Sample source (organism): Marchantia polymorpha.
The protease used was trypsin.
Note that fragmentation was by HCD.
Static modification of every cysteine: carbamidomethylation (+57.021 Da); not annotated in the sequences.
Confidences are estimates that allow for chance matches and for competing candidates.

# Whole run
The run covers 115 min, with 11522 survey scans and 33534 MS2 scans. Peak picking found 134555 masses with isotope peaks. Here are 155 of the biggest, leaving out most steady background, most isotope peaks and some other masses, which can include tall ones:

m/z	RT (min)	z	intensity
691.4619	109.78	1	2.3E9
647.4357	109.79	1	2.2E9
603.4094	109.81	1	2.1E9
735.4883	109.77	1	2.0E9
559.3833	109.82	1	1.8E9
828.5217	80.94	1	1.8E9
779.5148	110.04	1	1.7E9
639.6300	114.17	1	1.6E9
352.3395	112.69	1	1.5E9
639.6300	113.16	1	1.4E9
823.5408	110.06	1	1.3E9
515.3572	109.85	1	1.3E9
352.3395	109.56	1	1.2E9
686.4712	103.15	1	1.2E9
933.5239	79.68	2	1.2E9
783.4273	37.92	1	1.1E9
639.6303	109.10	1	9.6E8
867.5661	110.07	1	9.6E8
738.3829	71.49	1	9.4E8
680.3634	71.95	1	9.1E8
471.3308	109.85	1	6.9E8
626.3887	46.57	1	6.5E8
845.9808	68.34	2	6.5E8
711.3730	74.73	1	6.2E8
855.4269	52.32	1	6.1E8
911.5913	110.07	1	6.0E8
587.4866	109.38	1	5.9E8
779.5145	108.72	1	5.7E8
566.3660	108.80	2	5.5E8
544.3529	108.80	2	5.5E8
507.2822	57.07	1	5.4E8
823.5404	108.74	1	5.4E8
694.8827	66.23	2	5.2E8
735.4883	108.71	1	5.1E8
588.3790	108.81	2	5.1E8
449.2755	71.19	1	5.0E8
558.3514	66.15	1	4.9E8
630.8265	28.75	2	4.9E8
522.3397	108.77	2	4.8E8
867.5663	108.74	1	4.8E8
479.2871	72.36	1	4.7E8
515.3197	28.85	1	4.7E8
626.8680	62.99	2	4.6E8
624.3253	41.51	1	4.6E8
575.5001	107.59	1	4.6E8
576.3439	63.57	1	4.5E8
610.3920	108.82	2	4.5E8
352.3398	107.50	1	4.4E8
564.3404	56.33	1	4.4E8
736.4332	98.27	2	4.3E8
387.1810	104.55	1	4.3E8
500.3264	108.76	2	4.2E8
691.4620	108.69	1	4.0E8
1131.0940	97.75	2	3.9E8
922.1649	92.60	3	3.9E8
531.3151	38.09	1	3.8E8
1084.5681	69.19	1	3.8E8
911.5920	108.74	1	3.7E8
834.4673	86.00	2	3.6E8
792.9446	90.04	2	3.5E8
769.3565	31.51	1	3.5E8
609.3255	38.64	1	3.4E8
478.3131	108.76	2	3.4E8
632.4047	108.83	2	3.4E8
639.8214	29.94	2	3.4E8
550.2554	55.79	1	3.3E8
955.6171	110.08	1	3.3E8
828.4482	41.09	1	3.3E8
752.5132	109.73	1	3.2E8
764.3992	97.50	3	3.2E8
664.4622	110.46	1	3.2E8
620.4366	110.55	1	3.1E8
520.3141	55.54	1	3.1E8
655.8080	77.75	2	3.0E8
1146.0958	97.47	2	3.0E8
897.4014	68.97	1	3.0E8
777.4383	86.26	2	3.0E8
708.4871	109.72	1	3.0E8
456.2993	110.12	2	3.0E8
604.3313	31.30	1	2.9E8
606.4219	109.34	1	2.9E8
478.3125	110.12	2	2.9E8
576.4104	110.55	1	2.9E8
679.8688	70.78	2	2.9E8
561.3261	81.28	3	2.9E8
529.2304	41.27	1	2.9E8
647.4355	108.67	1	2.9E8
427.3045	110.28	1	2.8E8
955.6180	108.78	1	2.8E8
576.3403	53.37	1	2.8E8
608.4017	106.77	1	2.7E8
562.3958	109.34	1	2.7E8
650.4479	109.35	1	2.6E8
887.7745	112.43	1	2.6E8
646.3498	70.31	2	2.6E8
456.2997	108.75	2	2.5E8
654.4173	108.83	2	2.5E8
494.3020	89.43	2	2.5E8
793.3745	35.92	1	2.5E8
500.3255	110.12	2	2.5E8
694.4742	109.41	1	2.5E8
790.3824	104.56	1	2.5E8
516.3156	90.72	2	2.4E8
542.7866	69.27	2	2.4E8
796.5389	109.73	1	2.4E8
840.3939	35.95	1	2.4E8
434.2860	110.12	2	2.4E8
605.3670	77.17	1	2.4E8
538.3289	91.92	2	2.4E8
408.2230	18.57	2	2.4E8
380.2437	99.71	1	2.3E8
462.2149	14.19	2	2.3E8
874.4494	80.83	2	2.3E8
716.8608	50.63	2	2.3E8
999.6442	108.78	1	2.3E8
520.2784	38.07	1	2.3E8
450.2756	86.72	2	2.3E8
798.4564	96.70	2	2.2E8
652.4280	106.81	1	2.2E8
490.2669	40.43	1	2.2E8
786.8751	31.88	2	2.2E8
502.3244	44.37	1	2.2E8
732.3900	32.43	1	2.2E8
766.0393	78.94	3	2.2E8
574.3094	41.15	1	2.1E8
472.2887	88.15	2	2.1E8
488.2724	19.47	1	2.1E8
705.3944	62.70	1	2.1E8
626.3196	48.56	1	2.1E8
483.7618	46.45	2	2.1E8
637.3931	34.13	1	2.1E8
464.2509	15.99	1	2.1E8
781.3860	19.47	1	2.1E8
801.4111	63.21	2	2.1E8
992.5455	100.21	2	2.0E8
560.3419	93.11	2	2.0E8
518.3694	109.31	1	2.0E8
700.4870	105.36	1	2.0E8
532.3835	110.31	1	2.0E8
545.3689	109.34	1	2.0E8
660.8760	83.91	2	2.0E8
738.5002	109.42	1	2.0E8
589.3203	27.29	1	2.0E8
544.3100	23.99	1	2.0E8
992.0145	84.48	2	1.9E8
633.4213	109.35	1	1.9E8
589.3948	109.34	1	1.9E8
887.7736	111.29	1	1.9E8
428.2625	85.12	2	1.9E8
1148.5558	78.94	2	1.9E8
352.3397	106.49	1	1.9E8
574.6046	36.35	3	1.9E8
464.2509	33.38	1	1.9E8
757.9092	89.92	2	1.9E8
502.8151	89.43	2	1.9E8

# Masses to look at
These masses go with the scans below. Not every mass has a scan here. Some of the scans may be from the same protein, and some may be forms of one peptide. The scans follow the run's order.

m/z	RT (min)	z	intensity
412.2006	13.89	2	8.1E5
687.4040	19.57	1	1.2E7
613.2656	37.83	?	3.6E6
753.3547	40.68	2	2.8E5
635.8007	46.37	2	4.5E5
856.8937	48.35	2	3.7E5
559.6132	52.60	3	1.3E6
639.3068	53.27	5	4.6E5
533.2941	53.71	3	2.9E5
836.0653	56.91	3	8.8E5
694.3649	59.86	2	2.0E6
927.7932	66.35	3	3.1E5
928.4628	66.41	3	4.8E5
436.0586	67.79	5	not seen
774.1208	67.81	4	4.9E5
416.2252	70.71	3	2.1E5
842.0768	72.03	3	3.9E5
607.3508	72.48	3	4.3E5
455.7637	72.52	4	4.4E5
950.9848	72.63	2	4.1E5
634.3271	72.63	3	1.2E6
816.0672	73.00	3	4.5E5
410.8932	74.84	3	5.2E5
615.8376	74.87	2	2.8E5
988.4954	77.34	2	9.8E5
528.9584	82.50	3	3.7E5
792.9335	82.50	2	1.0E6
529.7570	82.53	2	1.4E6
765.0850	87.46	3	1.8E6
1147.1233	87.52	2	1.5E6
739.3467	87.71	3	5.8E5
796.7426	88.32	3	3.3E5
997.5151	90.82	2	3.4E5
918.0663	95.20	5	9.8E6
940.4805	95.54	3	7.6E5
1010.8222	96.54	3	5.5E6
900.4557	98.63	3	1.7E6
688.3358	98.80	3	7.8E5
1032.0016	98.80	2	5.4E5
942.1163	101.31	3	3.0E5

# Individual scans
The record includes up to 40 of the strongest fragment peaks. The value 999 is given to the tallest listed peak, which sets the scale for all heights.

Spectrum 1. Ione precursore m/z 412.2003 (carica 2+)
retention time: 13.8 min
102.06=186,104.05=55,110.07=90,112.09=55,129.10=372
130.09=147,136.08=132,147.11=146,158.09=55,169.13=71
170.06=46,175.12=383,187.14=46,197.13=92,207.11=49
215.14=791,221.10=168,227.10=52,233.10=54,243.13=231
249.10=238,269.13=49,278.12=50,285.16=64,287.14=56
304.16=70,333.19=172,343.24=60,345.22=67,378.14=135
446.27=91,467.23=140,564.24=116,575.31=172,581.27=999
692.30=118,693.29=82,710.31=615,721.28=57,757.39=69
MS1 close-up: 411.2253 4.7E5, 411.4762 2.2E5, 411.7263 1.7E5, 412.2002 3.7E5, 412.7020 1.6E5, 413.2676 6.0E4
Leading candidate: not identified

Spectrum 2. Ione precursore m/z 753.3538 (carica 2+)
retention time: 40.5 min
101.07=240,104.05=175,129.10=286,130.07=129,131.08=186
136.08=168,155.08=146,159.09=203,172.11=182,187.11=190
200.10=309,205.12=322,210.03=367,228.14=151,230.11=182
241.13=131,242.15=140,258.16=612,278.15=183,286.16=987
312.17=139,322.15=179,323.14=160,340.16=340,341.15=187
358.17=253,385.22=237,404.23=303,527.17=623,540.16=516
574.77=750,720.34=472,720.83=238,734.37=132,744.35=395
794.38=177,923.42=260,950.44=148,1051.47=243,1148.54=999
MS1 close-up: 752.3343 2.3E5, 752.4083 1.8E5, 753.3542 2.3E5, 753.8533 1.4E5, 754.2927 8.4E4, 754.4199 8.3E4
Leading candidate: QAGTPGAEFQDASAR [0.90]
From: Histone-lysine N-methyltransferase (AXG93_1862s1070, A0A176W7U9)
Annotated peaks:
* 404.23 = y4
* 794.38 = y7
* 923.42 = y8
* 1051.47 = y10
* 1148.54 = y11
* 574.77 = y11^2
* 200.10 = b2
* 358.17 = b4
* 340.16 = b4-H2O
* 341.15 = b4-NH3
* 101.07 = a1
* 172.11 = a2
* 744.35 = prec-H2O^2
* 230.11 = int. AGT

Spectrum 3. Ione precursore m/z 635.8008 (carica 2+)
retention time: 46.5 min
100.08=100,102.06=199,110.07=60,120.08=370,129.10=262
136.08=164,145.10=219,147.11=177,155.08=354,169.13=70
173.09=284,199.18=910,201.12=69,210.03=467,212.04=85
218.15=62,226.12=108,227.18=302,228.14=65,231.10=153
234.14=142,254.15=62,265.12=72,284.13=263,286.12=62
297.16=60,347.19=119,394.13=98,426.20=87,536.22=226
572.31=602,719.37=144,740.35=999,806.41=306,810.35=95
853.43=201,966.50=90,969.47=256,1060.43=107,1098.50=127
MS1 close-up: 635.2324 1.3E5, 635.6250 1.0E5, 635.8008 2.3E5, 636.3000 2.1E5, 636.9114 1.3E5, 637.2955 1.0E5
Leading candidate: ATEYSFPQAEK [0.98]
From: 60S acidic ribosomal protein P0 (AXG93_1130s1090, A0A176VJ96)
Annotated peaks:
* 147.11 = y1
* 347.19 = y3
* 572.31 = y5
* 719.37 = y6
* 806.41 = y7
* 969.47 = y8
* 173.09 = b2
* 129.10 = y1-H2O
* 155.08 = b2-H2O
* 284.13 = b3-H2O
* 145.10 = a2
* 297.16 = int. PQA
* 426.20 = int. PQAE
* 102.06 = imm. E
* 120.08 = imm. F
* 136.08 = imm. Y

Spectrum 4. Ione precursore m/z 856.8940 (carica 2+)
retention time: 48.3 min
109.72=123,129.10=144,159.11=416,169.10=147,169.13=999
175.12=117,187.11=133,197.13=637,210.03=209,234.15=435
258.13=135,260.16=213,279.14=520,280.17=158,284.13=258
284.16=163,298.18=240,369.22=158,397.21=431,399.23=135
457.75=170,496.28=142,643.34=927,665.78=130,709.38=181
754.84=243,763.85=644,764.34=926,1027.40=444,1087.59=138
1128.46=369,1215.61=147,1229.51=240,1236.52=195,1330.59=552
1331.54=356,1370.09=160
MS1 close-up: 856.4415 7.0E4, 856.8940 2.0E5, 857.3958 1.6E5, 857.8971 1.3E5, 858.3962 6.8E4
Leading candidate: SVPVTTTGCAQDFDSK [0.90]
From: Histone-lysine N-methyltransferase (AXG93_1862s1070, A0A176W7U9)
Annotated peaks:
* 234.15 = y2
* 1027.40 = y9
* 1128.46 = y10
* 1229.51 = y11
* 665.78 = y12^2
* 763.85 = y14^2
* 187.11 = b2
* 284.16 = b3
* 129.10 = y1-H2O
* 754.84 = y14-H2O^2
* 169.10 = b2-H2O
* 159.11 = a2
* 280.17 = int. PVT-H2O
* 298.18 = int. PVT

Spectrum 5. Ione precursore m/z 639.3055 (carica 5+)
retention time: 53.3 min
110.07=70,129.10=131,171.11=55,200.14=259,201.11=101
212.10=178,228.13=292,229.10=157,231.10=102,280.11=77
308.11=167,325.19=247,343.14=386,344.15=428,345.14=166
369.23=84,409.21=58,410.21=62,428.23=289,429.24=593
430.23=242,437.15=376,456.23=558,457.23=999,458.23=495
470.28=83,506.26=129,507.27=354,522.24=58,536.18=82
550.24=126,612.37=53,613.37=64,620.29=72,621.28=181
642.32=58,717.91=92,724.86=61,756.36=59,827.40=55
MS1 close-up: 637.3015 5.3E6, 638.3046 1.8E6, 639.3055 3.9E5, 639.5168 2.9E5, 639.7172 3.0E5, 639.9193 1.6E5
Leading candidate: unknown

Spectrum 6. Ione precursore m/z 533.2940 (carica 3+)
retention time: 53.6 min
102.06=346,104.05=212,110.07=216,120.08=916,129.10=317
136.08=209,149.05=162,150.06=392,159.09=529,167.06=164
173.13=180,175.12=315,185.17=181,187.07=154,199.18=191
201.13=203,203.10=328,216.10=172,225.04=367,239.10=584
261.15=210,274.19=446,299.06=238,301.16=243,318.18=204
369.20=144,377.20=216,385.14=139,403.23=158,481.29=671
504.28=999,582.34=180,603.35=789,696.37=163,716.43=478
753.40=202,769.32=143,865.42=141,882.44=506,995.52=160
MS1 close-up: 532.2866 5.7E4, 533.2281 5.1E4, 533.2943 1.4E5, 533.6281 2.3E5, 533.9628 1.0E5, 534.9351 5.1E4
Leading candidate: RGGPITNGELVTEVR [0.99]
From: Peptidase C14 caspase domain-containing protein (AXG93_163s1010, A0A176VDT2)
Annotated peaks:
* 175.12 = y1
* 274.19 = y2
* 403.23 = y3
* 504.28 = y4
* 603.35 = y5
* 716.43 = y6
* 481.29 = b5
* 582.34 = b6
* 696.37 = b7
* 753.40 = b8
* 377.20 = b8^2
* 882.44 = b9
* 995.52 = b10
* 865.42 = b9-NH3
* 173.13 = int. VT-CO
* 187.07 = int. GE
* 201.13 = int. VT
* 216.10 = int. TN
* 102.06 = imm. E

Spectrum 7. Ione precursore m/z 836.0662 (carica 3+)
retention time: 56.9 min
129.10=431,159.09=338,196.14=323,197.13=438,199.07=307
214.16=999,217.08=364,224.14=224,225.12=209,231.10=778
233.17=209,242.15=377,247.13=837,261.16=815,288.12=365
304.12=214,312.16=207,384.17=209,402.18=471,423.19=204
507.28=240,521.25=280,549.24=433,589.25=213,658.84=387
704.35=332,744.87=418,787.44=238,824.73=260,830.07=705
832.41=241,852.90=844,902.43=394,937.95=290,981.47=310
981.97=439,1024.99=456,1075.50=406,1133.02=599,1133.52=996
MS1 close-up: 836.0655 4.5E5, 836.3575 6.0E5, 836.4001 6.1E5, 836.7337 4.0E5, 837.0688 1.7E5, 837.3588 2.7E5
Leading candidate: QLSESSAVTDGDLKNEQSGAQWR [0.99]
From: WRC domain-containing protein (AXG93_3612s1310, A0A176WB32)
Annotated peaks:
* 704.35 = y6
* 832.41 = y7
* 658.84 = y11^2
* 744.87 = y13^2
* 852.90 = y15^2
* 902.43 = y16^2
* 937.95 = y17^2
* 981.47 = y18^2
* 1024.99 = y19^2
* 1133.02 = y21^2
* 242.15 = b2
* 1075.50 = b11
* 224.14 = b2-H2O
* 225.12 = b2-NH3
* 312.16 = b3-NH3
* 214.16 = a2
* 830.07 = prec-H2O^3
* 199.07 = int. SE-H2O
* 217.08 = int. SE
* 304.12 = int. SES
* 159.09 = imm. W
* 981.97 = y18^2 isotope
* 1133.52 = y21^2 isotope

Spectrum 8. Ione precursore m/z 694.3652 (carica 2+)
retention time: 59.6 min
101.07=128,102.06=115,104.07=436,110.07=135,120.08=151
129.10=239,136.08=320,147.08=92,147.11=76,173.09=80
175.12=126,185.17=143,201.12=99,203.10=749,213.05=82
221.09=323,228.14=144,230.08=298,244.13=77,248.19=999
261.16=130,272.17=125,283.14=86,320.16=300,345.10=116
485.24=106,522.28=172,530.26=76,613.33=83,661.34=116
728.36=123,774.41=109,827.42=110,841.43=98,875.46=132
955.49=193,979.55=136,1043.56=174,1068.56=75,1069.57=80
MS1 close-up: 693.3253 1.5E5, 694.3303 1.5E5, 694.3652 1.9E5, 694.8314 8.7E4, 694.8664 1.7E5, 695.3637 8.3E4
Leading candidate: not identified

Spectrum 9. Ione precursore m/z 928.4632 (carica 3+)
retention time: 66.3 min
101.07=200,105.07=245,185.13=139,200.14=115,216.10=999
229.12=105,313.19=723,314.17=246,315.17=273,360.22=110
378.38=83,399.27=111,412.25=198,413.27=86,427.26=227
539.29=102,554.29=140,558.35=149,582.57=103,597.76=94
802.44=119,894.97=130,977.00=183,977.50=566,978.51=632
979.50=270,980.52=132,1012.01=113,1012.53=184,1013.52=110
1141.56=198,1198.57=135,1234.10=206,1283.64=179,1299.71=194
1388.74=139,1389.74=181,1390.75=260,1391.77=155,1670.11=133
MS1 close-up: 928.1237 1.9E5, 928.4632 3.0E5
Leading candidate: SQVADEEAYSVDYARPEAVLPSKEK with an M+2 precursor [0.60]
From: WRC domain-containing protein (AXG93_3612s1310, A0A176WB32), if the peptide is right
Annotated peaks:
* 894.97 = y16^2
* 1012.01 = y18^2
* 1198.57 = y21^2
* 1234.10 = y22^2
* 1283.64 = y23^2
* 216.10 = b2
* 315.17 = b3
* 427.26 = y8-H2O^2
* 313.19 = int. PSK
* 101.07 = imm. Q

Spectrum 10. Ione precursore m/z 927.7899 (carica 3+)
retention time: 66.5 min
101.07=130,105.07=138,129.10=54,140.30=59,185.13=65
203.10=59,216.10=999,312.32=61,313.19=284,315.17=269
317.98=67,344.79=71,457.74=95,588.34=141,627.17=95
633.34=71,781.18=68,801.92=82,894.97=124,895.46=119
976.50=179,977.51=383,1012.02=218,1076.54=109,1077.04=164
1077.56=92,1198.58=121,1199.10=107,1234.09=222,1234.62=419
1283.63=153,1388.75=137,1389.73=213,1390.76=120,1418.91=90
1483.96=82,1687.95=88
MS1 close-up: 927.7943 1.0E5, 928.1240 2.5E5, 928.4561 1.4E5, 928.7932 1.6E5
Leading candidate: SQVADEEAYSVDYARPEAVLPSKEK [0.90]
From: WRC domain-containing protein (AXG93_3612s1310, A0A176WB32)
Annotated peaks:
* 588.34 = y5
* 801.92 = y14^2
* 894.97 = y16^2
* 976.50 = y17^2
* 1012.02 = y18^2
* 1076.54 = y19^2
* 1198.58 = y21^2
* 1234.09 = y22^2
* 1283.63 = y23^2
* 216.10 = b2
* 315.17 = b3
* 313.19 = int. PSK
* 101.07 = imm. Q
* 1077.04 = y19^2 isotope

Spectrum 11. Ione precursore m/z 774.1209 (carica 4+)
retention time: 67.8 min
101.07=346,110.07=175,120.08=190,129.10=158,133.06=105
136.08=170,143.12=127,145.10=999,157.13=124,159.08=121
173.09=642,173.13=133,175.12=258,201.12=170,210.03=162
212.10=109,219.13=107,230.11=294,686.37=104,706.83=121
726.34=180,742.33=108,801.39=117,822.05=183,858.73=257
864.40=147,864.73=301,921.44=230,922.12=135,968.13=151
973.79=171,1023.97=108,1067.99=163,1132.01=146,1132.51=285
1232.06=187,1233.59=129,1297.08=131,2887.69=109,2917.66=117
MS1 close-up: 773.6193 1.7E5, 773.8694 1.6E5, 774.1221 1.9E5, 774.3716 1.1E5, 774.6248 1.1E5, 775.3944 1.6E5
Leading candidate: TAGTGIQTVESGHQDVVHDVQMDYYGKR with an M+2 precursor [0.85]
From: Uncharacterized protein (AXG93_1520s1340, A0A176VGI3)
Annotated peaks:
* 175.12 = y1
* 686.37 = y5
* 801.39 = y6
* 1023.97 = y17^2
* 1132.01 = y19^2
* 1232.06 = y21^2
* 864.40 = y22^3
* 973.79 = y26^3
* 173.09 = b2
* 230.11 = b3
* 212.10 = b3-H2O
* 145.10 = a2
* 173.13 = int. TV-CO
* 201.12 = int. TV
* 101.07 = imm. Q
* 110.07 = imm. H
* 136.08 = imm. Y
* 864.73 = y22^3 isotope
* 1132.51 = y19^2 isotope

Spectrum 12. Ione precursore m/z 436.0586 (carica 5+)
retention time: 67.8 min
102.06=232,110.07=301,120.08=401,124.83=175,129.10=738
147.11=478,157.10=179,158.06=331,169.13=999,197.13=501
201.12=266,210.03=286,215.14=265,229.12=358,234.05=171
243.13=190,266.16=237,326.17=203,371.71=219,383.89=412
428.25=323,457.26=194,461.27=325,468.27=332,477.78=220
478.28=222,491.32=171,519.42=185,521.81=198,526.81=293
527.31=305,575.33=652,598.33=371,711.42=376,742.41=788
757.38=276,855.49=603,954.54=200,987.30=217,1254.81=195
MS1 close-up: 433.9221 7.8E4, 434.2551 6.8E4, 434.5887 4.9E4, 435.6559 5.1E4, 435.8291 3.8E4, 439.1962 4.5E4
Leading candidate: INKGTVEIVAPVELIHKGEK with an M+2 precursor [0.90]
From: 60S acidic ribosomal protein P0 (AXG93_1130s1090, A0A176VJ96)
Annotated peaks:
* 147.11 = y1
* 461.27 = y4
* 598.33 = y5
* 711.42 = y6
* 526.81 = y9^2
* 575.33 = y10^2
* 383.89 = y10^3
* 478.28 = y13^3
* 742.41 = b7
* 371.71 = b7^2
* 855.49 = b8
* 428.25 = b8^2
* 954.54 = b9
* 477.78 = b9^2
* 129.10 = y1-H2O
* 468.27 = y8-H2O^2
* 169.13 = int. PV-CO
* 197.13 = int. PV
* 201.12 = int. TV
* 215.14 = int. EI-CO
* 229.12 = int. VE
* 243.13 = int. EI
* 266.16 = int. HK
* 326.17 = int. PVE
* 102.06 = imm. E
* 110.07 = imm. H
* 527.31 = y9^2 isotope

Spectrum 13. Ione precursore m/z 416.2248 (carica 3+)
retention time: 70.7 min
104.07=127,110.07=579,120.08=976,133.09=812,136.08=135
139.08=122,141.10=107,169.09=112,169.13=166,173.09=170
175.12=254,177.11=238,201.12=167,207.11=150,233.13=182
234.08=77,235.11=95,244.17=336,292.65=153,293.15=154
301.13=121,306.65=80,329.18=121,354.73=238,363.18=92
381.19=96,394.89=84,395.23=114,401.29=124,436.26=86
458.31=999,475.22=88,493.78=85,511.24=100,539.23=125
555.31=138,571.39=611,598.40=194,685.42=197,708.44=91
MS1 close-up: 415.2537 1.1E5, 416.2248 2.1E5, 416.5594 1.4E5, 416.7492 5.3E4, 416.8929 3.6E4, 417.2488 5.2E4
Leading candidate: M[+15.9949]IDYHIGLLR [0.99]
From: ATP synthase subunit b, chloroplastic (atpF, P06291)
Annotated peaks:
* 175.12 = y1
* 401.29 = y3
* 458.31 = y4
* 571.39 = y5
* 708.44 = y6
* 354.73 = y6^2
* 436.26 = y7^2
* 493.78 = y8^2
* 475.22 = b4-CH4SO
* 233.13 = a2
* 394.89 = prec-CH4SO^3
* 110.07 = imm. H
* 136.08 = imm. Y

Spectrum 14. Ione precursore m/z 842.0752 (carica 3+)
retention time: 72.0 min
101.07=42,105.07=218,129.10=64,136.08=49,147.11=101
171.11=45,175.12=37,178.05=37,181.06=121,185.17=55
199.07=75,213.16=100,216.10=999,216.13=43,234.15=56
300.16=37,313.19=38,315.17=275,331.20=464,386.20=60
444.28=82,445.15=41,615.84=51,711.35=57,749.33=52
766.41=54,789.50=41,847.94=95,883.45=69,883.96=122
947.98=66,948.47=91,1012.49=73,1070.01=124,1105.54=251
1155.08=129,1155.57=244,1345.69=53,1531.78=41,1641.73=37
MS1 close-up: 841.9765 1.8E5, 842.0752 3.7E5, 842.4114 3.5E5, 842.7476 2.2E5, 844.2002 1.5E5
Against scan 10, this peptide measures about 257.14 Da lighter. The peaks in common include that scan's b2 and b3. Moved by the same mass, divided by the ion's charge: that scan's y5 to 331.20 (y3 here), y16^2 to 766.41 (y14^2 here), y17^2 to 847.94 (y15^2 here), y18^2 to 883.45 (y16^2 here), y19^2 to 947.98 (y17^2 here).
Leading candidate: SQVADEEAYSVDYARPEAVLPSK [0.99]
From: WRC domain-containing protein (AXG93_3612s1310, A0A176WB32)
Annotated peaks:
* 147.11 = y1
* 234.15 = y2
* 331.20 = y3
* 444.28 = y4
* 615.84 = y11^2
* 1345.69 = y12
* 766.41 = y14^2
* 847.94 = y15^2
* 883.45 = y16^2
* 947.98 = y17^2
* 1012.49 = y18^2
* 1070.01 = y19^2
* 1105.54 = y20^2
* 1155.08 = y21^2
* 216.10 = b2
* 315.17 = b3
* 386.20 = b4
* 129.10 = y1-H2O
* 216.13 = y2-H2O
* 313.19 = y3-H2O
* 199.07 = b2-NH3
* 171.11 = int. VA
* 185.17 = int. VL-CO
* 213.16 = int. VL
* 300.16 = int. EAV
* 101.07 = imm. Q
* 136.08 = imm. Y
* 948.47 = y17^2 isotope
* 1155.57 = y21^2 isotope

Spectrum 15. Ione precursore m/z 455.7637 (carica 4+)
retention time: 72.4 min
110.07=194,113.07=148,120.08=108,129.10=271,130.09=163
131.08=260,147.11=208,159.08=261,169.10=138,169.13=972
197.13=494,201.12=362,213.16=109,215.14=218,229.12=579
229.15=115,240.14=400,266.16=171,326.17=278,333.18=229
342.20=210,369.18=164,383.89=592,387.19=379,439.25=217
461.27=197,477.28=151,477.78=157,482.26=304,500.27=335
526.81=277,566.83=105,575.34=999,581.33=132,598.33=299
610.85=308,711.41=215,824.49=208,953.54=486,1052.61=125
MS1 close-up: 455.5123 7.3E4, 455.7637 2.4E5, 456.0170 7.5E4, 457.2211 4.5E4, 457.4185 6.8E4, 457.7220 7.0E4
Leading candidate: GTVEIVAPVELIHKGEK with an M+1 precursor [0.99]
From: 60S acidic ribosomal protein P0 (AXG93_1130s1090, A0A176VJ96)
Annotated peaks:
* 147.11 = y1
* 333.18 = y3
* 461.27 = y4
* 598.33 = y5
* 711.41 = y6
* 953.54 = y8
* 477.28 = y8^2
* 1052.61 = y9
* 526.81 = y9^2
* 575.34 = y10^2
* 383.89 = y10^3
* 610.85 = y11^2
* 159.08 = b2
* 387.19 = b4
* 500.27 = b5
* 129.10 = y1-H2O
* 130.09 = y1-NH3
* 240.14 = b3-H2O
* 369.18 = b4-H2O
* 482.26 = b5-H2O
* 581.33 = b6-H2O
* 131.08 = a2
* 169.10 = int. AP
* 169.13 = int. PV-CO
* 197.13 = int. PV
* 201.12 = int. TV
* 213.16 = int. IV
* 229.12 = int. VE
* 266.16 = int. HK
* 326.17 = int. PVE
* 342.20 = int. VEI
* 439.25 = int. PVEL
* 110.07 = imm. H
* 477.78 = y8^2 isotope

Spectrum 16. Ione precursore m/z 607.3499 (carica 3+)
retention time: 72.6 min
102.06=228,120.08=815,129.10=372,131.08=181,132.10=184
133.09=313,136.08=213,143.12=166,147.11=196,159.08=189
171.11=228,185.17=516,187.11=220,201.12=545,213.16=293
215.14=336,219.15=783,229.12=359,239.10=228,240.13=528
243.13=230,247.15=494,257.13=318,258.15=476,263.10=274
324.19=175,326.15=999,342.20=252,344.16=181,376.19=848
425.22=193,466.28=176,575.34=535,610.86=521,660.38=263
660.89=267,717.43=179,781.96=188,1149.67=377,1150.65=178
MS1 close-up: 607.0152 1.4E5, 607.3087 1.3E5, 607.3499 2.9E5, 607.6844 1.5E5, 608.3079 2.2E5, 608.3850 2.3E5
Leading candidate: GTVEIVAPVELIHKGEK with an M+1 precursor [0.90]
From: 60S acidic ribosomal protein P0 (AXG93_1130s1090, A0A176VJ96)
Annotated peaks:
* 147.11 = y1
* 1149.67 = y10
* 575.34 = y10^2
* 610.86 = y11^2
* 660.38 = y12^2
* 159.08 = b2
* 258.15 = b3
* 129.10 = y1-H2O
* 240.13 = b3-H2O
* 131.08 = a2
* 324.19 = int. VEI-H2O
* 342.20 = int. VEI
* 102.06 = imm. E
* 660.89 = y12^2 isotope

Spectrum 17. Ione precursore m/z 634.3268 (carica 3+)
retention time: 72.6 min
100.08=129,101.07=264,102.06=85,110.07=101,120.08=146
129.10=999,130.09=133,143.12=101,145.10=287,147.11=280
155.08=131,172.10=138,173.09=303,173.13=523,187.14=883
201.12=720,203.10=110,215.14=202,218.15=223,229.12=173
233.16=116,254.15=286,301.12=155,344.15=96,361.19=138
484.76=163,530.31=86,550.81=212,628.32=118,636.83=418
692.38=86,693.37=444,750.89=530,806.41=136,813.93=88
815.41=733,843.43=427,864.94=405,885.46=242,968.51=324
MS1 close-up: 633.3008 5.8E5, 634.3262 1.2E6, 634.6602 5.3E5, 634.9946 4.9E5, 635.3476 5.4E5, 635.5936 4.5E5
Leading candidate: ATVEDIGDGLREGGEALAK [0.90]
From: Peroxin/Ferlin domain-containing protein (Mp_7g07570, A0AAF6BX51)
Annotated peaks:
* 147.11 = y1
* 218.15 = y2
* 550.81 = y11^2
* 636.83 = y13^2
* 693.37 = y14^2
* 750.89 = y15^2
* 815.41 = y16^2
* 864.94 = y17^2
* 173.09 = b2
* 129.10 = y1-H2O
* 130.09 = y1-NH3
* 201.12 = y2-NH3
* 806.41 = y16-H2O^2
* 155.08 = b2-H2O
* 254.15 = b3-H2O
* 145.10 = a2
* 628.32 = prec-H2O^3
* 229.12 = int. VE
* 344.15 = int. VED
* 102.06 = imm. E

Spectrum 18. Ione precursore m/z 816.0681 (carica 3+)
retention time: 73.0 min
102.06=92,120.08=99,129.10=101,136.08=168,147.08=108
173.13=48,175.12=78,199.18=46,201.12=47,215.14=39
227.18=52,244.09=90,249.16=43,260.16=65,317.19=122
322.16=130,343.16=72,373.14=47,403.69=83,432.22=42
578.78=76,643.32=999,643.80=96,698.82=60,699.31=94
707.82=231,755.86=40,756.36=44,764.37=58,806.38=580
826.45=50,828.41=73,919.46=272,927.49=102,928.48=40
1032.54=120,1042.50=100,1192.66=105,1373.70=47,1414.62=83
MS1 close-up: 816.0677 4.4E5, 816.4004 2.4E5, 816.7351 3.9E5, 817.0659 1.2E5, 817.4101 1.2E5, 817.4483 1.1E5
Leading candidate: LSLRQDDVDNEELLYPNDAAR [0.99]
From: Peroxin/Ferlin domain-containing protein (Mp_7g07570, A0AAF6BX51)
Annotated peaks:
* 175.12 = y1
* 317.19 = y3
* 432.22 = y4
* 643.32 = y6
* 322.16 = y6^2
* 806.38 = y7
* 403.69 = y7^2
* 919.46 = y8
* 1032.54 = y9
* 201.12 = b2
* 828.41 = b7
* 927.49 = b8
* 1042.50 = b9
* 578.78 = b10^2
* 1414.62 = b12
* 707.82 = b12^2
* 764.37 = b13^2
* 698.82 = b12-H2O^2
* 699.31 = b12-NH3^2
* 755.86 = b13-NH3^2
* 173.13 = a2
* 199.18 = int. LL-CO
* 227.18 = int. LL
* 244.09 = int. QD
* 373.14 = int. NEE
* 102.06 = imm. E
* 136.08 = imm. Y
* 756.36 = b13-NH3^2 isotope

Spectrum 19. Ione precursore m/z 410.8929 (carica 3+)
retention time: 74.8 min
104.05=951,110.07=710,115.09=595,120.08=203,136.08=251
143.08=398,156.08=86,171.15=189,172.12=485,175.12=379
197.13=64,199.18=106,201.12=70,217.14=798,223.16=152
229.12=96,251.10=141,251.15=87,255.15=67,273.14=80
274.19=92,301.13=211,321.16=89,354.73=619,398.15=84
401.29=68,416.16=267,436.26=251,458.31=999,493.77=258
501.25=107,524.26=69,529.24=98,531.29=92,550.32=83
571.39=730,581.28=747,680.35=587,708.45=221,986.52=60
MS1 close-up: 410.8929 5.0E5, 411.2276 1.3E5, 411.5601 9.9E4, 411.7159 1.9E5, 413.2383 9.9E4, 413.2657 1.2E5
Against scan 13, the neutral mass is about 16.00 Da lighter. Shared peaks include scan 13's y1, y3, y4, y5, y6, y6^2, y7^2 and y8^2.
Leading candidate: MIDYHIGLLR [0.99]
From: ATP synthase subunit b, chloroplastic (atpF, P06291)
Annotated peaks:
* 175.12 = y1
* 401.29 = y3
* 458.31 = y4
* 571.39 = y5
* 708.45 = y6
* 354.73 = y6^2
* 436.26 = y7^2
* 493.77 = y8^2
* 550.32 = y9^2
* 217.14 = a2
* 201.12 = int. ID-CO
* 223.16 = int. HI-CO
* 229.12 = int. ID
* 251.15 = int. HI
* 273.14 = int. YH-CO
* 301.13 = int. YH
* 416.16 = int. DYH
* 529.24 = int. IDYH
* 104.05 = imm. M
* 110.07 = imm. H
* 136.08 = imm. Y

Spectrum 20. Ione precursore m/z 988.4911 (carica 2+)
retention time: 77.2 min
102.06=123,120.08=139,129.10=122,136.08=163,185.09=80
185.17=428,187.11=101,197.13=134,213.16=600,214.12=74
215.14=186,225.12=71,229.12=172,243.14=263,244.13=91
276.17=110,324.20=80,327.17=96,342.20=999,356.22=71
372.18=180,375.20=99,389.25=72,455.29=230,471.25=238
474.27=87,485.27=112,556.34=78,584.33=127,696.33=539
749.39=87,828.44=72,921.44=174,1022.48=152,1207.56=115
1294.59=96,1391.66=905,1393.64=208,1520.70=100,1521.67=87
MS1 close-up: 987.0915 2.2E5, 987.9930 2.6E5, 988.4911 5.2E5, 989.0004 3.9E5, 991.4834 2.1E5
Leading candidate: LVEIEPSGGATGDSSWLTR with an M+1 precursor [0.99]
From: Peroxin/Ferlin domain-containing protein (Mp_7g07570, A0AAF6BX51)
Annotated peaks:
* 276.17 = y2
* 389.25 = y3
* 749.39 = y6
* 921.44 = y8
* 1022.48 = y9
* 1207.56 = y12
* 1294.59 = y13
* 1391.66 = y14
* 696.33 = y14^2
* 1520.70 = y15
* 213.16 = b2
* 342.20 = b3
* 455.29 = b4
* 584.33 = b5
* 324.20 = b3-H2O
* 185.17 = a2
* 556.34 = a5
* 185.09 = int. PS
* 197.13 = int. LT-H2O
* 215.14 = int. LT
* 225.12 = int. EI-H2O
* 229.12 = int. VE
* 243.14 = int. EI
* 372.18 = int. EIE
* 102.06 = imm. E

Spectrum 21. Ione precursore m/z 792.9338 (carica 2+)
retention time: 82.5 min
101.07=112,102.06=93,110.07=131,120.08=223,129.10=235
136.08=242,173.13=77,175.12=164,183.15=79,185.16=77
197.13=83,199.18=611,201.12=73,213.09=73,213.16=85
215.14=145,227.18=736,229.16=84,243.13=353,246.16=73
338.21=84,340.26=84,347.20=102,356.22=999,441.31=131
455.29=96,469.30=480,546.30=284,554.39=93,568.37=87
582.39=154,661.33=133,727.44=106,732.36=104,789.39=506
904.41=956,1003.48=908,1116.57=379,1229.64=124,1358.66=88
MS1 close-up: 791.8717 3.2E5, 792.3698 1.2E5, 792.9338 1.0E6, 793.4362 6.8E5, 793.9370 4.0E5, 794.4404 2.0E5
Leading candidate: LLELLVDGADQATAR [0.99]
From: Peroxin/Ferlin domain-containing protein (Mp_7g07570, A0AAF6BX51)
Annotated peaks:
* 175.12 = y1
* 246.16 = y2
* 347.20 = y3
* 546.30 = y5
* 661.33 = y6
* 732.36 = y7
* 789.39 = y8
* 904.41 = y9
* 1003.48 = y10
* 1116.57 = y11
* 1229.64 = y12
* 227.18 = b2
* 356.22 = b3
* 469.30 = b4
* 582.39 = b5
* 338.21 = b3-H2O
* 199.18 = a2
* 441.31 = a4
* 554.39 = a5
* 185.16 = int. LV-CO
* 213.16 = int. LV
* 215.14 = int. LE-CO
* 243.13 = int. LE
* 455.29 = int. ELLV
* 101.07 = imm. Q
* 102.06 = imm. E

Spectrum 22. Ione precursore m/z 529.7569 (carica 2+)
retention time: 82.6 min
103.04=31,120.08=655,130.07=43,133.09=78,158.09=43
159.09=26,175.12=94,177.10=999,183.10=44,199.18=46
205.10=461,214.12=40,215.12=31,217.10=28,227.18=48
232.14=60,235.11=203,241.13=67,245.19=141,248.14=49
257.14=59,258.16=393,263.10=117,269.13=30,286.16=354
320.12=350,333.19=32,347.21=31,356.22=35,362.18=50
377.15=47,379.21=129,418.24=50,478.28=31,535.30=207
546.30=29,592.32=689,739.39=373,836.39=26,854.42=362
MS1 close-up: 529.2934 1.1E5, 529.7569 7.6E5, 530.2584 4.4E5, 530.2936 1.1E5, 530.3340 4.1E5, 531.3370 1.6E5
Leading candidate: GFDFGGVFGR [0.99]
From: Peptidase C14 caspase domain-containing protein (AXG93_163s1010, A0A176VDT2)
Annotated peaks:
* 175.12 = y1
* 232.14 = y2
* 379.21 = y3
* 478.28 = y4
* 535.30 = y5
* 592.32 = y6
* 739.39 = y7
* 854.42 = y8
* 205.10 = b2
* 320.12 = b3
* 158.09 = y1-NH3
* 215.12 = y2-NH3
* 362.18 = y3-NH3
* 177.10 = a2
* 214.12 = int. GGV
* 235.11 = int. FD-CO
* 263.10 = int. FD
* 377.15 = int. DFGG
* 120.08 = imm. F

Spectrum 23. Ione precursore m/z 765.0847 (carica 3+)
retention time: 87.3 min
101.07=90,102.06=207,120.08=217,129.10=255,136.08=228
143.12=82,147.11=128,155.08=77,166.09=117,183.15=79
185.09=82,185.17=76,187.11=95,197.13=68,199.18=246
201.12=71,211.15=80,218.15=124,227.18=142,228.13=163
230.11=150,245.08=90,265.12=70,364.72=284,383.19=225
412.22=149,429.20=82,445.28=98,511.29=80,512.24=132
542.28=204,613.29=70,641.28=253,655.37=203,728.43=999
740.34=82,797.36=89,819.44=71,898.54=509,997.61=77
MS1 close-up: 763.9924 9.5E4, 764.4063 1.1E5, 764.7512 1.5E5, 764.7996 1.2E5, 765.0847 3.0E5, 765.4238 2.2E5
Leading candidate: IIEEGLPGLDEEVGLPSVQVAK with an M+1 precursor [0.90]
From: WRC domain-containing protein (AXG93_3612s1310, A0A176WB32)
Annotated peaks:
* 147.11 = y1
* 218.15 = y2
* 445.28 = y4
* 728.43 = y7
* 364.72 = y7^2
* 898.54 = y9
* 997.61 = y10
* 819.44 = y16^2
* 227.18 = b2
* 542.28 = b5
* 655.37 = b6
* 129.10 = y1-H2O
* 201.12 = y2-NH3
* 199.18 = a2
* 155.08 = int. PG
* 183.15 = int. LP-CO
* 185.09 = int. PS
* 187.11 = int. SV
* 211.15 = int. LP
* 228.13 = int. VQ
* 245.08 = int. DE
* 383.19 = int. PGLD
* 412.22 = int. PSVQ
* 429.20 = int. IEEG
* 511.29 = int. PSVQV
* 512.24 = int. PGLDE
* 641.28 = int. PGLDEE
* 101.07 = imm. Q
* 102.06 = imm. E

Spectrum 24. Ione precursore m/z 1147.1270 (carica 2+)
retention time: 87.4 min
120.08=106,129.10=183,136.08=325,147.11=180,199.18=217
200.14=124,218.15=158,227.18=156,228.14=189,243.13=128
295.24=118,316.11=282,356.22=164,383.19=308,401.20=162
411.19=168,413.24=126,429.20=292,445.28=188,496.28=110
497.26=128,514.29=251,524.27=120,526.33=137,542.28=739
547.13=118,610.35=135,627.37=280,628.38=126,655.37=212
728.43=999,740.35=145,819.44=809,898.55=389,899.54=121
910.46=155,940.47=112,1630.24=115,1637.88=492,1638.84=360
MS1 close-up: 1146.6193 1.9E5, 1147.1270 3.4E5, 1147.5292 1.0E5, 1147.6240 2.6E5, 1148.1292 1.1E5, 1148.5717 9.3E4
Leading candidate: IIEEGLPGLDEEVGLPSVQVAK with an M+1 precursor [0.90]
From: WRC domain-containing protein (AXG93_3612s1310, A0A176WB32)
Annotated peaks:
* 147.11 = y1
* 218.15 = y2
* 445.28 = y4
* 728.43 = y7
* 898.55 = y9
* 1637.88 = y16
* 819.44 = y16^2
* 227.18 = b2
* 356.22 = b3
* 542.28 = b5
* 655.37 = b6
* 129.10 = y1-H2O
* 200.14 = y2-H2O
* 524.27 = b5-H2O
* 199.18 = a2
* 514.29 = a5
* 627.37 = a6
* 228.14 = int. VQ
* 243.13 = int. IE
* 316.11 = int. EEG
* 383.19 = int. PGLD
* 429.20 = int. IEEG

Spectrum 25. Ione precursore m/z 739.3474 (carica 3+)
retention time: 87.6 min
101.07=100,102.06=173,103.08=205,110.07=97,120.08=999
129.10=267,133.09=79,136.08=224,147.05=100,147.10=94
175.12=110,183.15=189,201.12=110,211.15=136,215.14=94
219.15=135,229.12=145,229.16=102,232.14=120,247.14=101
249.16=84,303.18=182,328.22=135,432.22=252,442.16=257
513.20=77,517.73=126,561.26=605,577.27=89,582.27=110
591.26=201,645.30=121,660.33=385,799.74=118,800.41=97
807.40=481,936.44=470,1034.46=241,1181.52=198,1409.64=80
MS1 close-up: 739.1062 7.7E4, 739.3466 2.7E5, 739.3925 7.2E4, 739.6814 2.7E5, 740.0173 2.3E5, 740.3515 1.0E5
Leading candidate: DGTQSRPYEFVEFVEEAGR [0.99]
From: WRC domain-containing protein (AXG93_3612s1310, A0A176WB32)
Annotated peaks:
* 175.12 = y1
* 232.14 = y2
* 303.18 = y3
* 432.22 = y4
* 561.26 = y5
* 660.33 = y6
* 807.40 = y7
* 936.44 = y8
* 645.30 = b6
* 1034.46 = b9
* 517.73 = b9^2
* 1181.52 = b10
* 591.26 = b10^2
* 1409.64 = b12
* 582.27 = b10-H2O^2
* 201.12 = int. VE-CO
* 219.15 = int. FV-CO
* 229.12 = int. VE
* 247.14 = int. FV
* 101.07 = imm. Q
* 102.06 = imm. E
* 120.08 = imm. F
* 136.08 = imm. Y

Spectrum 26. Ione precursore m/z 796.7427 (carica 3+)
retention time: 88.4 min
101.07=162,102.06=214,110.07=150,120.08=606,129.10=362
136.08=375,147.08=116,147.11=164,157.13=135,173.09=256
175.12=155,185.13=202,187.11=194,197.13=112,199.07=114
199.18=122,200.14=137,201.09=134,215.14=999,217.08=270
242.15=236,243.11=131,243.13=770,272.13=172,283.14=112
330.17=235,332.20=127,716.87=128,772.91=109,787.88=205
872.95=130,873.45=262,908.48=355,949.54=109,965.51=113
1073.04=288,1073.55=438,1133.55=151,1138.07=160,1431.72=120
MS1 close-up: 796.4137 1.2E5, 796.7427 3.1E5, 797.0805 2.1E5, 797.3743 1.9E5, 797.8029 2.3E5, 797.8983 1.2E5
Leading candidate: IESELAEALANLEEQKEETLK with an M+1 precursor [0.85]
From: ATP synthase subunit b', chloroplastic (AXG93_3911s1640, A0A176W4E8)
Annotated peaks:
* 147.11 = y1
* 1133.55 = y9
* 1431.72 = y12
* 772.91 = y13^2
* 872.95 = y15^2
* 908.48 = y16^2
* 1073.04 = y19^2
* 243.13 = b2
* 330.17 = b3
* 129.10 = y1-H2O
* 215.14 = a2
* 272.13 = int. AEA
* 101.07 = imm. Q
* 102.06 = imm. E
* 1073.55 = y19^2 isotope

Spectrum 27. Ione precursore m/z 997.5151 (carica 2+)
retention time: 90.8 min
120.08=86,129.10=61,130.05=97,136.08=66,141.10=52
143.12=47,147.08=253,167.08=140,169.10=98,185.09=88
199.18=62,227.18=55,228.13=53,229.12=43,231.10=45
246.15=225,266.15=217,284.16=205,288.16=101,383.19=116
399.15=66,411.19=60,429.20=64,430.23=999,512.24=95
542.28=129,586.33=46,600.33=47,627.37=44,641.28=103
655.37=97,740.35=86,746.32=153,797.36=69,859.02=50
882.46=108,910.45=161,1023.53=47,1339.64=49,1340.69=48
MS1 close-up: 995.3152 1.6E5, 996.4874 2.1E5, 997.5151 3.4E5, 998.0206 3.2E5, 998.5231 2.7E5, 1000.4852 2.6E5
Leading candidate: IIEEGLPGLDEEVGLPSVQ [0.90]
From: WRC domain-containing protein (AXG93_3612s1310, A0A176WB32)
Annotated peaks:
* 147.08 = y1
* 246.15 = y2
* 430.23 = y4
* 227.18 = b2
* 542.28 = b5
* 655.37 = b6
* 130.05 = y1-NH3
* 228.13 = y2-H2O
* 229.12 = y2-NH3
* 199.18 = a2
* 167.08 = int. PS-H2O
* 185.09 = int. PS
* 266.15 = int. PSV-H2O
* 284.16 = int. PSV
* 383.19 = int. PGLD
* 429.20 = int. IEEG
* 512.24 = int. PGLDE
* 641.28 = int. PGLDEE

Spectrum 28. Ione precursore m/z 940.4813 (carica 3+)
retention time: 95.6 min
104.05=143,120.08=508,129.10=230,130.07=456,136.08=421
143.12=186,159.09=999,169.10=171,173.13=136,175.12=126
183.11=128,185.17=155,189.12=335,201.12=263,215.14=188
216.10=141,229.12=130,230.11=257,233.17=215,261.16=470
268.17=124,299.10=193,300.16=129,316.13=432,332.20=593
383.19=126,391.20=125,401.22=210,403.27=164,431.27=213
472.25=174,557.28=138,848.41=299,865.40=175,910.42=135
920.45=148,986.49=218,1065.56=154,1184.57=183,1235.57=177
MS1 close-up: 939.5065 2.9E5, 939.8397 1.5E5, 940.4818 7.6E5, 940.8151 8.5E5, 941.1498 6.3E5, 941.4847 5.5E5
Leading candidate: LFAVSAGSDPPAALVTLEGHEGPVWEVA [0.60]
From: Uncharacterized protein (AXG93_1520s1340, A0A176VGI3), if the peptide is right
Annotated peaks:
* 189.12 = y2
* 261.16 = b2
* 332.20 = b3
* 431.27 = b4
* 848.41 = b9
* 300.16 = y3-H2O
* 233.17 = a2
* 403.27 = a4
* 169.10 = int. PA
* 173.13 = int. VT-CO
* 183.11 = int. VT-H2O
* 201.12 = int. VT
* 215.14 = int. TL
* 216.10 = int. SAG
* 229.12 = int. EV
* 316.13 = int. WE
* 383.19 = int. EGPV
* 120.08 = imm. F
* 159.09 = imm. W

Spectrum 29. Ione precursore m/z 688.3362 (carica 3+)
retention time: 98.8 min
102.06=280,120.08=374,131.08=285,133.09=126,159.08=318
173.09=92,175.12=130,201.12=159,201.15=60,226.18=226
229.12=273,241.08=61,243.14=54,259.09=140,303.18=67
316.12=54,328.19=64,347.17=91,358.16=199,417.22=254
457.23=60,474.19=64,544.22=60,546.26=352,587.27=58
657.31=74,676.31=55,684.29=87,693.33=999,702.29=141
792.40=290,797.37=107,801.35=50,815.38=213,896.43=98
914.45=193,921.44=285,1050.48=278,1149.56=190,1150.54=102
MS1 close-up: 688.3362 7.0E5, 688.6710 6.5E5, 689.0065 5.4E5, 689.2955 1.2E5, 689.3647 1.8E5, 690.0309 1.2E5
Leading candidate: SAADELDLVVEEVFENQR [0.99]
From: Peroxin/Ferlin domain-containing protein (Mp_7g07570, A0AAF6BX51)
Annotated peaks:
* 175.12 = y1
* 303.18 = y2
* 417.22 = y3
* 546.26 = y4
* 693.33 = y5
* 347.17 = y5^2
* 792.40 = y6
* 921.44 = y7
* 1050.48 = y8
* 1149.56 = y9
* 159.08 = b2
* 474.19 = b5
* 587.27 = b6
* 702.29 = b7
* 815.38 = b8
* 914.45 = b9
* 676.31 = y5-NH3
* 684.29 = b7-H2O
* 797.37 = b8-H2O
* 896.43 = b9-H2O
* 131.08 = a2
* 201.12 = int. LD-CO
* 229.12 = int. LD
* 241.08 = int. EE-H2O
* 243.14 = int. EL
* 259.09 = int. EE
* 316.12 = int. ADE
* 328.19 = int. DLV
* 358.16 = int. DEL
* 102.06 = imm. E
* 120.08 = imm. F

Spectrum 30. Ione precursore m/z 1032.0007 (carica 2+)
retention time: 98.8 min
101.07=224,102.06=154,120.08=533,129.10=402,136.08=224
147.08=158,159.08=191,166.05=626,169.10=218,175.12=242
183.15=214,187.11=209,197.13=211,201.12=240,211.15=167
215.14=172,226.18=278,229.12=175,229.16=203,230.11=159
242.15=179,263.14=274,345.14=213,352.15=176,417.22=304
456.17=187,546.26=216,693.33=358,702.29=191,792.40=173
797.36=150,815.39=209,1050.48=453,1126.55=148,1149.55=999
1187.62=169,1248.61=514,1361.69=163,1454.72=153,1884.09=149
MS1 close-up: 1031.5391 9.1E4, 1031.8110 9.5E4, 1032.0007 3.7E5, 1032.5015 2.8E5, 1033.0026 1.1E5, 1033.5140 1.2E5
The same neutral mass as scan 29, at another charge and at about the same time. Recurring here: scan 29's b8, y1, y3, y4, y5, y6, y8 and y9.
Leading candidate: SAADELDLVVEEVFENQR [0.99]
From: Peroxin/Ferlin domain-containing protein (Mp_7g07570, A0AAF6BX51)
Annotated peaks:
* 175.12 = y1
* 417.22 = y3
* 546.26 = y4
* 693.33 = y5
* 792.40 = y6
* 1050.48 = y8
* 1149.55 = y9
* 1248.61 = y10
* 1361.69 = y11
* 159.08 = b2
* 230.11 = b3
* 345.14 = b4
* 702.29 = b7
* 815.39 = b8
* 456.17 = b5-H2O
* 797.36 = b8-H2O
* 201.12 = int. LD-CO
* 229.12 = int. LD
* 101.07 = imm. Q
* 102.06 = imm. E
* 120.08 = imm. F

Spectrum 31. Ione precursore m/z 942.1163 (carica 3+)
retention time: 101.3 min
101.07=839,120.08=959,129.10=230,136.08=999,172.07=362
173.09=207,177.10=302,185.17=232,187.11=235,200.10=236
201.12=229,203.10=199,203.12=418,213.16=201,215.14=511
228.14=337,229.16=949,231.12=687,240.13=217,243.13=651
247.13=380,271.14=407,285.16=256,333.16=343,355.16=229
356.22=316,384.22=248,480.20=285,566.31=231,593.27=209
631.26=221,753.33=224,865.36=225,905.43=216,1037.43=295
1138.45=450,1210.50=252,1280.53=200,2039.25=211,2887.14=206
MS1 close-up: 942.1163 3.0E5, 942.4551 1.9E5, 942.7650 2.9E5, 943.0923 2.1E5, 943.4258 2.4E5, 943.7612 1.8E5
Leading candidate: MVYPSLDLLVDAVQAATGDSFTDHSTA [0.60]
From: Histone-lysine N-methyltransferase (AXG93_1862s1070, A0A176W7U9), if the peptide is right
Annotated peaks:
* 631.26 = y6
* 865.36 = y8
* 1037.43 = y10
* 1138.45 = y11
* 1280.53 = y13
* 231.12 = b2
* 173.09 = y2-H2O
* 203.12 = a2
* 271.14 = int. QAA
* 101.07 = imm. Q
* 120.08 = imm. F
* 136.08 = imm. Y

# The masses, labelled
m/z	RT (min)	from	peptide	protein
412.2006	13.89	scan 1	unknown	-
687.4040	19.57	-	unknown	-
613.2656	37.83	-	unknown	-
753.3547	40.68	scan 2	QAGTPGAEFQDASAR	Histone-lysine N-methyltransferase (A0A176W7U9)
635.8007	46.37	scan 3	ATEYSFPQAEK	60S acidic ribosomal protein P0 (A0A176VJ96)
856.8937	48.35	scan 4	SVPVTTTGCAQDFDSK	Histone-lysine N-methyltransferase (A0A176W7U9)
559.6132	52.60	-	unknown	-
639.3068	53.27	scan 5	unknown	-
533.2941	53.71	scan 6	RGGPITNGELVTEVR	Peptidase C14 caspase domain-containing protein (A0A176VDT2)
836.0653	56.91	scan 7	QLSESSAVTDGDLKNEQSGAQWR	WRC domain-containing protein (A0A176WB32)
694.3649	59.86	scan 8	unknown	-
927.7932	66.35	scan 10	SQVADEEAYSVDYARPEAVLPSKEK	WRC domain-containing protein (A0A176WB32)
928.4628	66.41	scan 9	SQVADEEAYSVDYARPEAVLPSKEK with an M+2 precursor (uncertain)	WRC domain-containing protein (A0A176WB32), if the peptide is right
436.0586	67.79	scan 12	INKGTVEIVAPVELIHKGEK with an M+2 precursor	60S acidic ribosomal protein P0 (A0A176VJ96)
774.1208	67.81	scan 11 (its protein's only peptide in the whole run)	TAGTGIQTVESGHQDVVHDVQMDYYGKR with an M+2 precursor	Uncharacterized protein (A0A176VGI3) (rests on one peptide)
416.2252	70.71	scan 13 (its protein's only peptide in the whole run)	M[+15.9949]IDYHIGLLR	atpF (rests on one peptide)
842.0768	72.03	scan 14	SQVADEEAYSVDYARPEAVLPSK	WRC domain-containing protein (A0A176WB32)
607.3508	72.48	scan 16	GTVEIVAPVELIHKGEK with an M+1 precursor	60S acidic ribosomal protein P0 (A0A176VJ96)
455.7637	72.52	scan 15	GTVEIVAPVELIHKGEK with an M+1 precursor	60S acidic ribosomal protein P0 (A0A176VJ96)
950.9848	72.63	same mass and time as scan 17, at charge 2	ATVEDIGDGLREGGEALAK	Peroxin/Ferlin domain-containing protein (A0AAF6BX51)
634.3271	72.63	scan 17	ATVEDIGDGLREGGEALAK	Peroxin/Ferlin domain-containing protein (A0AAF6BX51)
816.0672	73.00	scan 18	LSLRQDDVDNEELLYPNDAAR	Peroxin/Ferlin domain-containing protein (A0AAF6BX51)
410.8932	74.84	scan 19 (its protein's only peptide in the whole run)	MIDYHIGLLR	atpF (rests on one peptide)
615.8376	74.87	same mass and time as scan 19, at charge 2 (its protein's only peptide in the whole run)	MIDYHIGLLR	atpF (rests on one peptide)
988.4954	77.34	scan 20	LVEIEPSGGATGDSSWLTR with an M+1 precursor	Peroxin/Ferlin domain-containing protein (A0AAF6BX51)
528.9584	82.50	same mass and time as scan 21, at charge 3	LLELLVDGADQATAR	Peroxin/Ferlin domain-containing protein (A0AAF6BX51)
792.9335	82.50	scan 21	LLELLVDGADQATAR	Peroxin/Ferlin domain-containing protein (A0AAF6BX51)
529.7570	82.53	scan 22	GFDFGGVFGR	Peptidase C14 caspase domain-containing protein (A0A176VDT2)
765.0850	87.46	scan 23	IIEEGLPGLDEEVGLPSVQVAK with an M+1 precursor	WRC domain-containing protein (A0A176WB32)
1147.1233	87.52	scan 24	IIEEGLPGLDEEVGLPSVQVAK with an M+1 precursor	WRC domain-containing protein (A0A176WB32)
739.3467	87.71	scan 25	DGTQSRPYEFVEFVEEAGR	WRC domain-containing protein (A0A176WB32)
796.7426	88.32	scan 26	IESELAEALANLEEQKEETLK with an M+1 precursor	ATP synthase subunit b', chloroplastic (A0A176W4E8)
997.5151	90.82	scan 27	IIEEGLPGLDEEVGLPSVQ	WRC domain-containing protein (A0A176WB32)
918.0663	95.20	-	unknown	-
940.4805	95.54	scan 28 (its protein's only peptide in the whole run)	LFAVSAGSDPPAALVTLEGHEGPVWEVA (uncertain)	Uncharacterized protein (A0A176VGI3), if the peptide is right (rests on one peptide)
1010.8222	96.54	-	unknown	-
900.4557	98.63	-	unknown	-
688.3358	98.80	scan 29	SAADELDLVVEEVFENQR	Peroxin/Ferlin domain-containing protein (A0AAF6BX51)
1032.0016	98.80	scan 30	SAADELDLVVEEVFENQR	Peroxin/Ferlin domain-containing protein (A0AAF6BX51)
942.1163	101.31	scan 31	MVYPSLDLLVDAVQAATGDSFTDHSTA (uncertain)	Histone-lysine N-methyltransferase (A0A176W7U9), if the peptide is right

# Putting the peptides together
- Scans 2 and 4: 2 peptides of Histone-lysine N-methyltransferase (AXG93_1862s1070, A0A176W7U9). These scans cover residues 152-166 and 684-699 of its 1992 residues. Scan 31 may belong here too.
- Scans 3, 12, 15 and 16: 3 peptides of 60S acidic ribosomal protein P0 (AXG93_1130s1090, A0A176VJ96). These scans cover residues 150-169 and 257-267 of its 324 residues.
- Scans 6 and 22: 2 peptides of Peptidase C14 caspase domain-containing protein (AXG93_163s1010, A0A176VDT2). These scans cover residues 173-182 and 384-398 of its 451 residues.
- Scans 7, 10, 14, 23, 24, 25 and 27: 6 peptides of WRC domain-containing protein (AXG93_3612s1310, A0A176WB32). These scans cover residues 77-101, 122-140, 207-228 and 410-432 of its 445 residues. Scan 9 may belong here too.
- Scans 17, 18, 20, 21, 29 and 30: 5 peptides of Peroxin/Ferlin domain-containing protein (Mp_7g07570, A0AAF6BX51). These scans cover residues 110-127, 503-521, 663-683, 801-815 and 1163-1181 of its 1701 residues.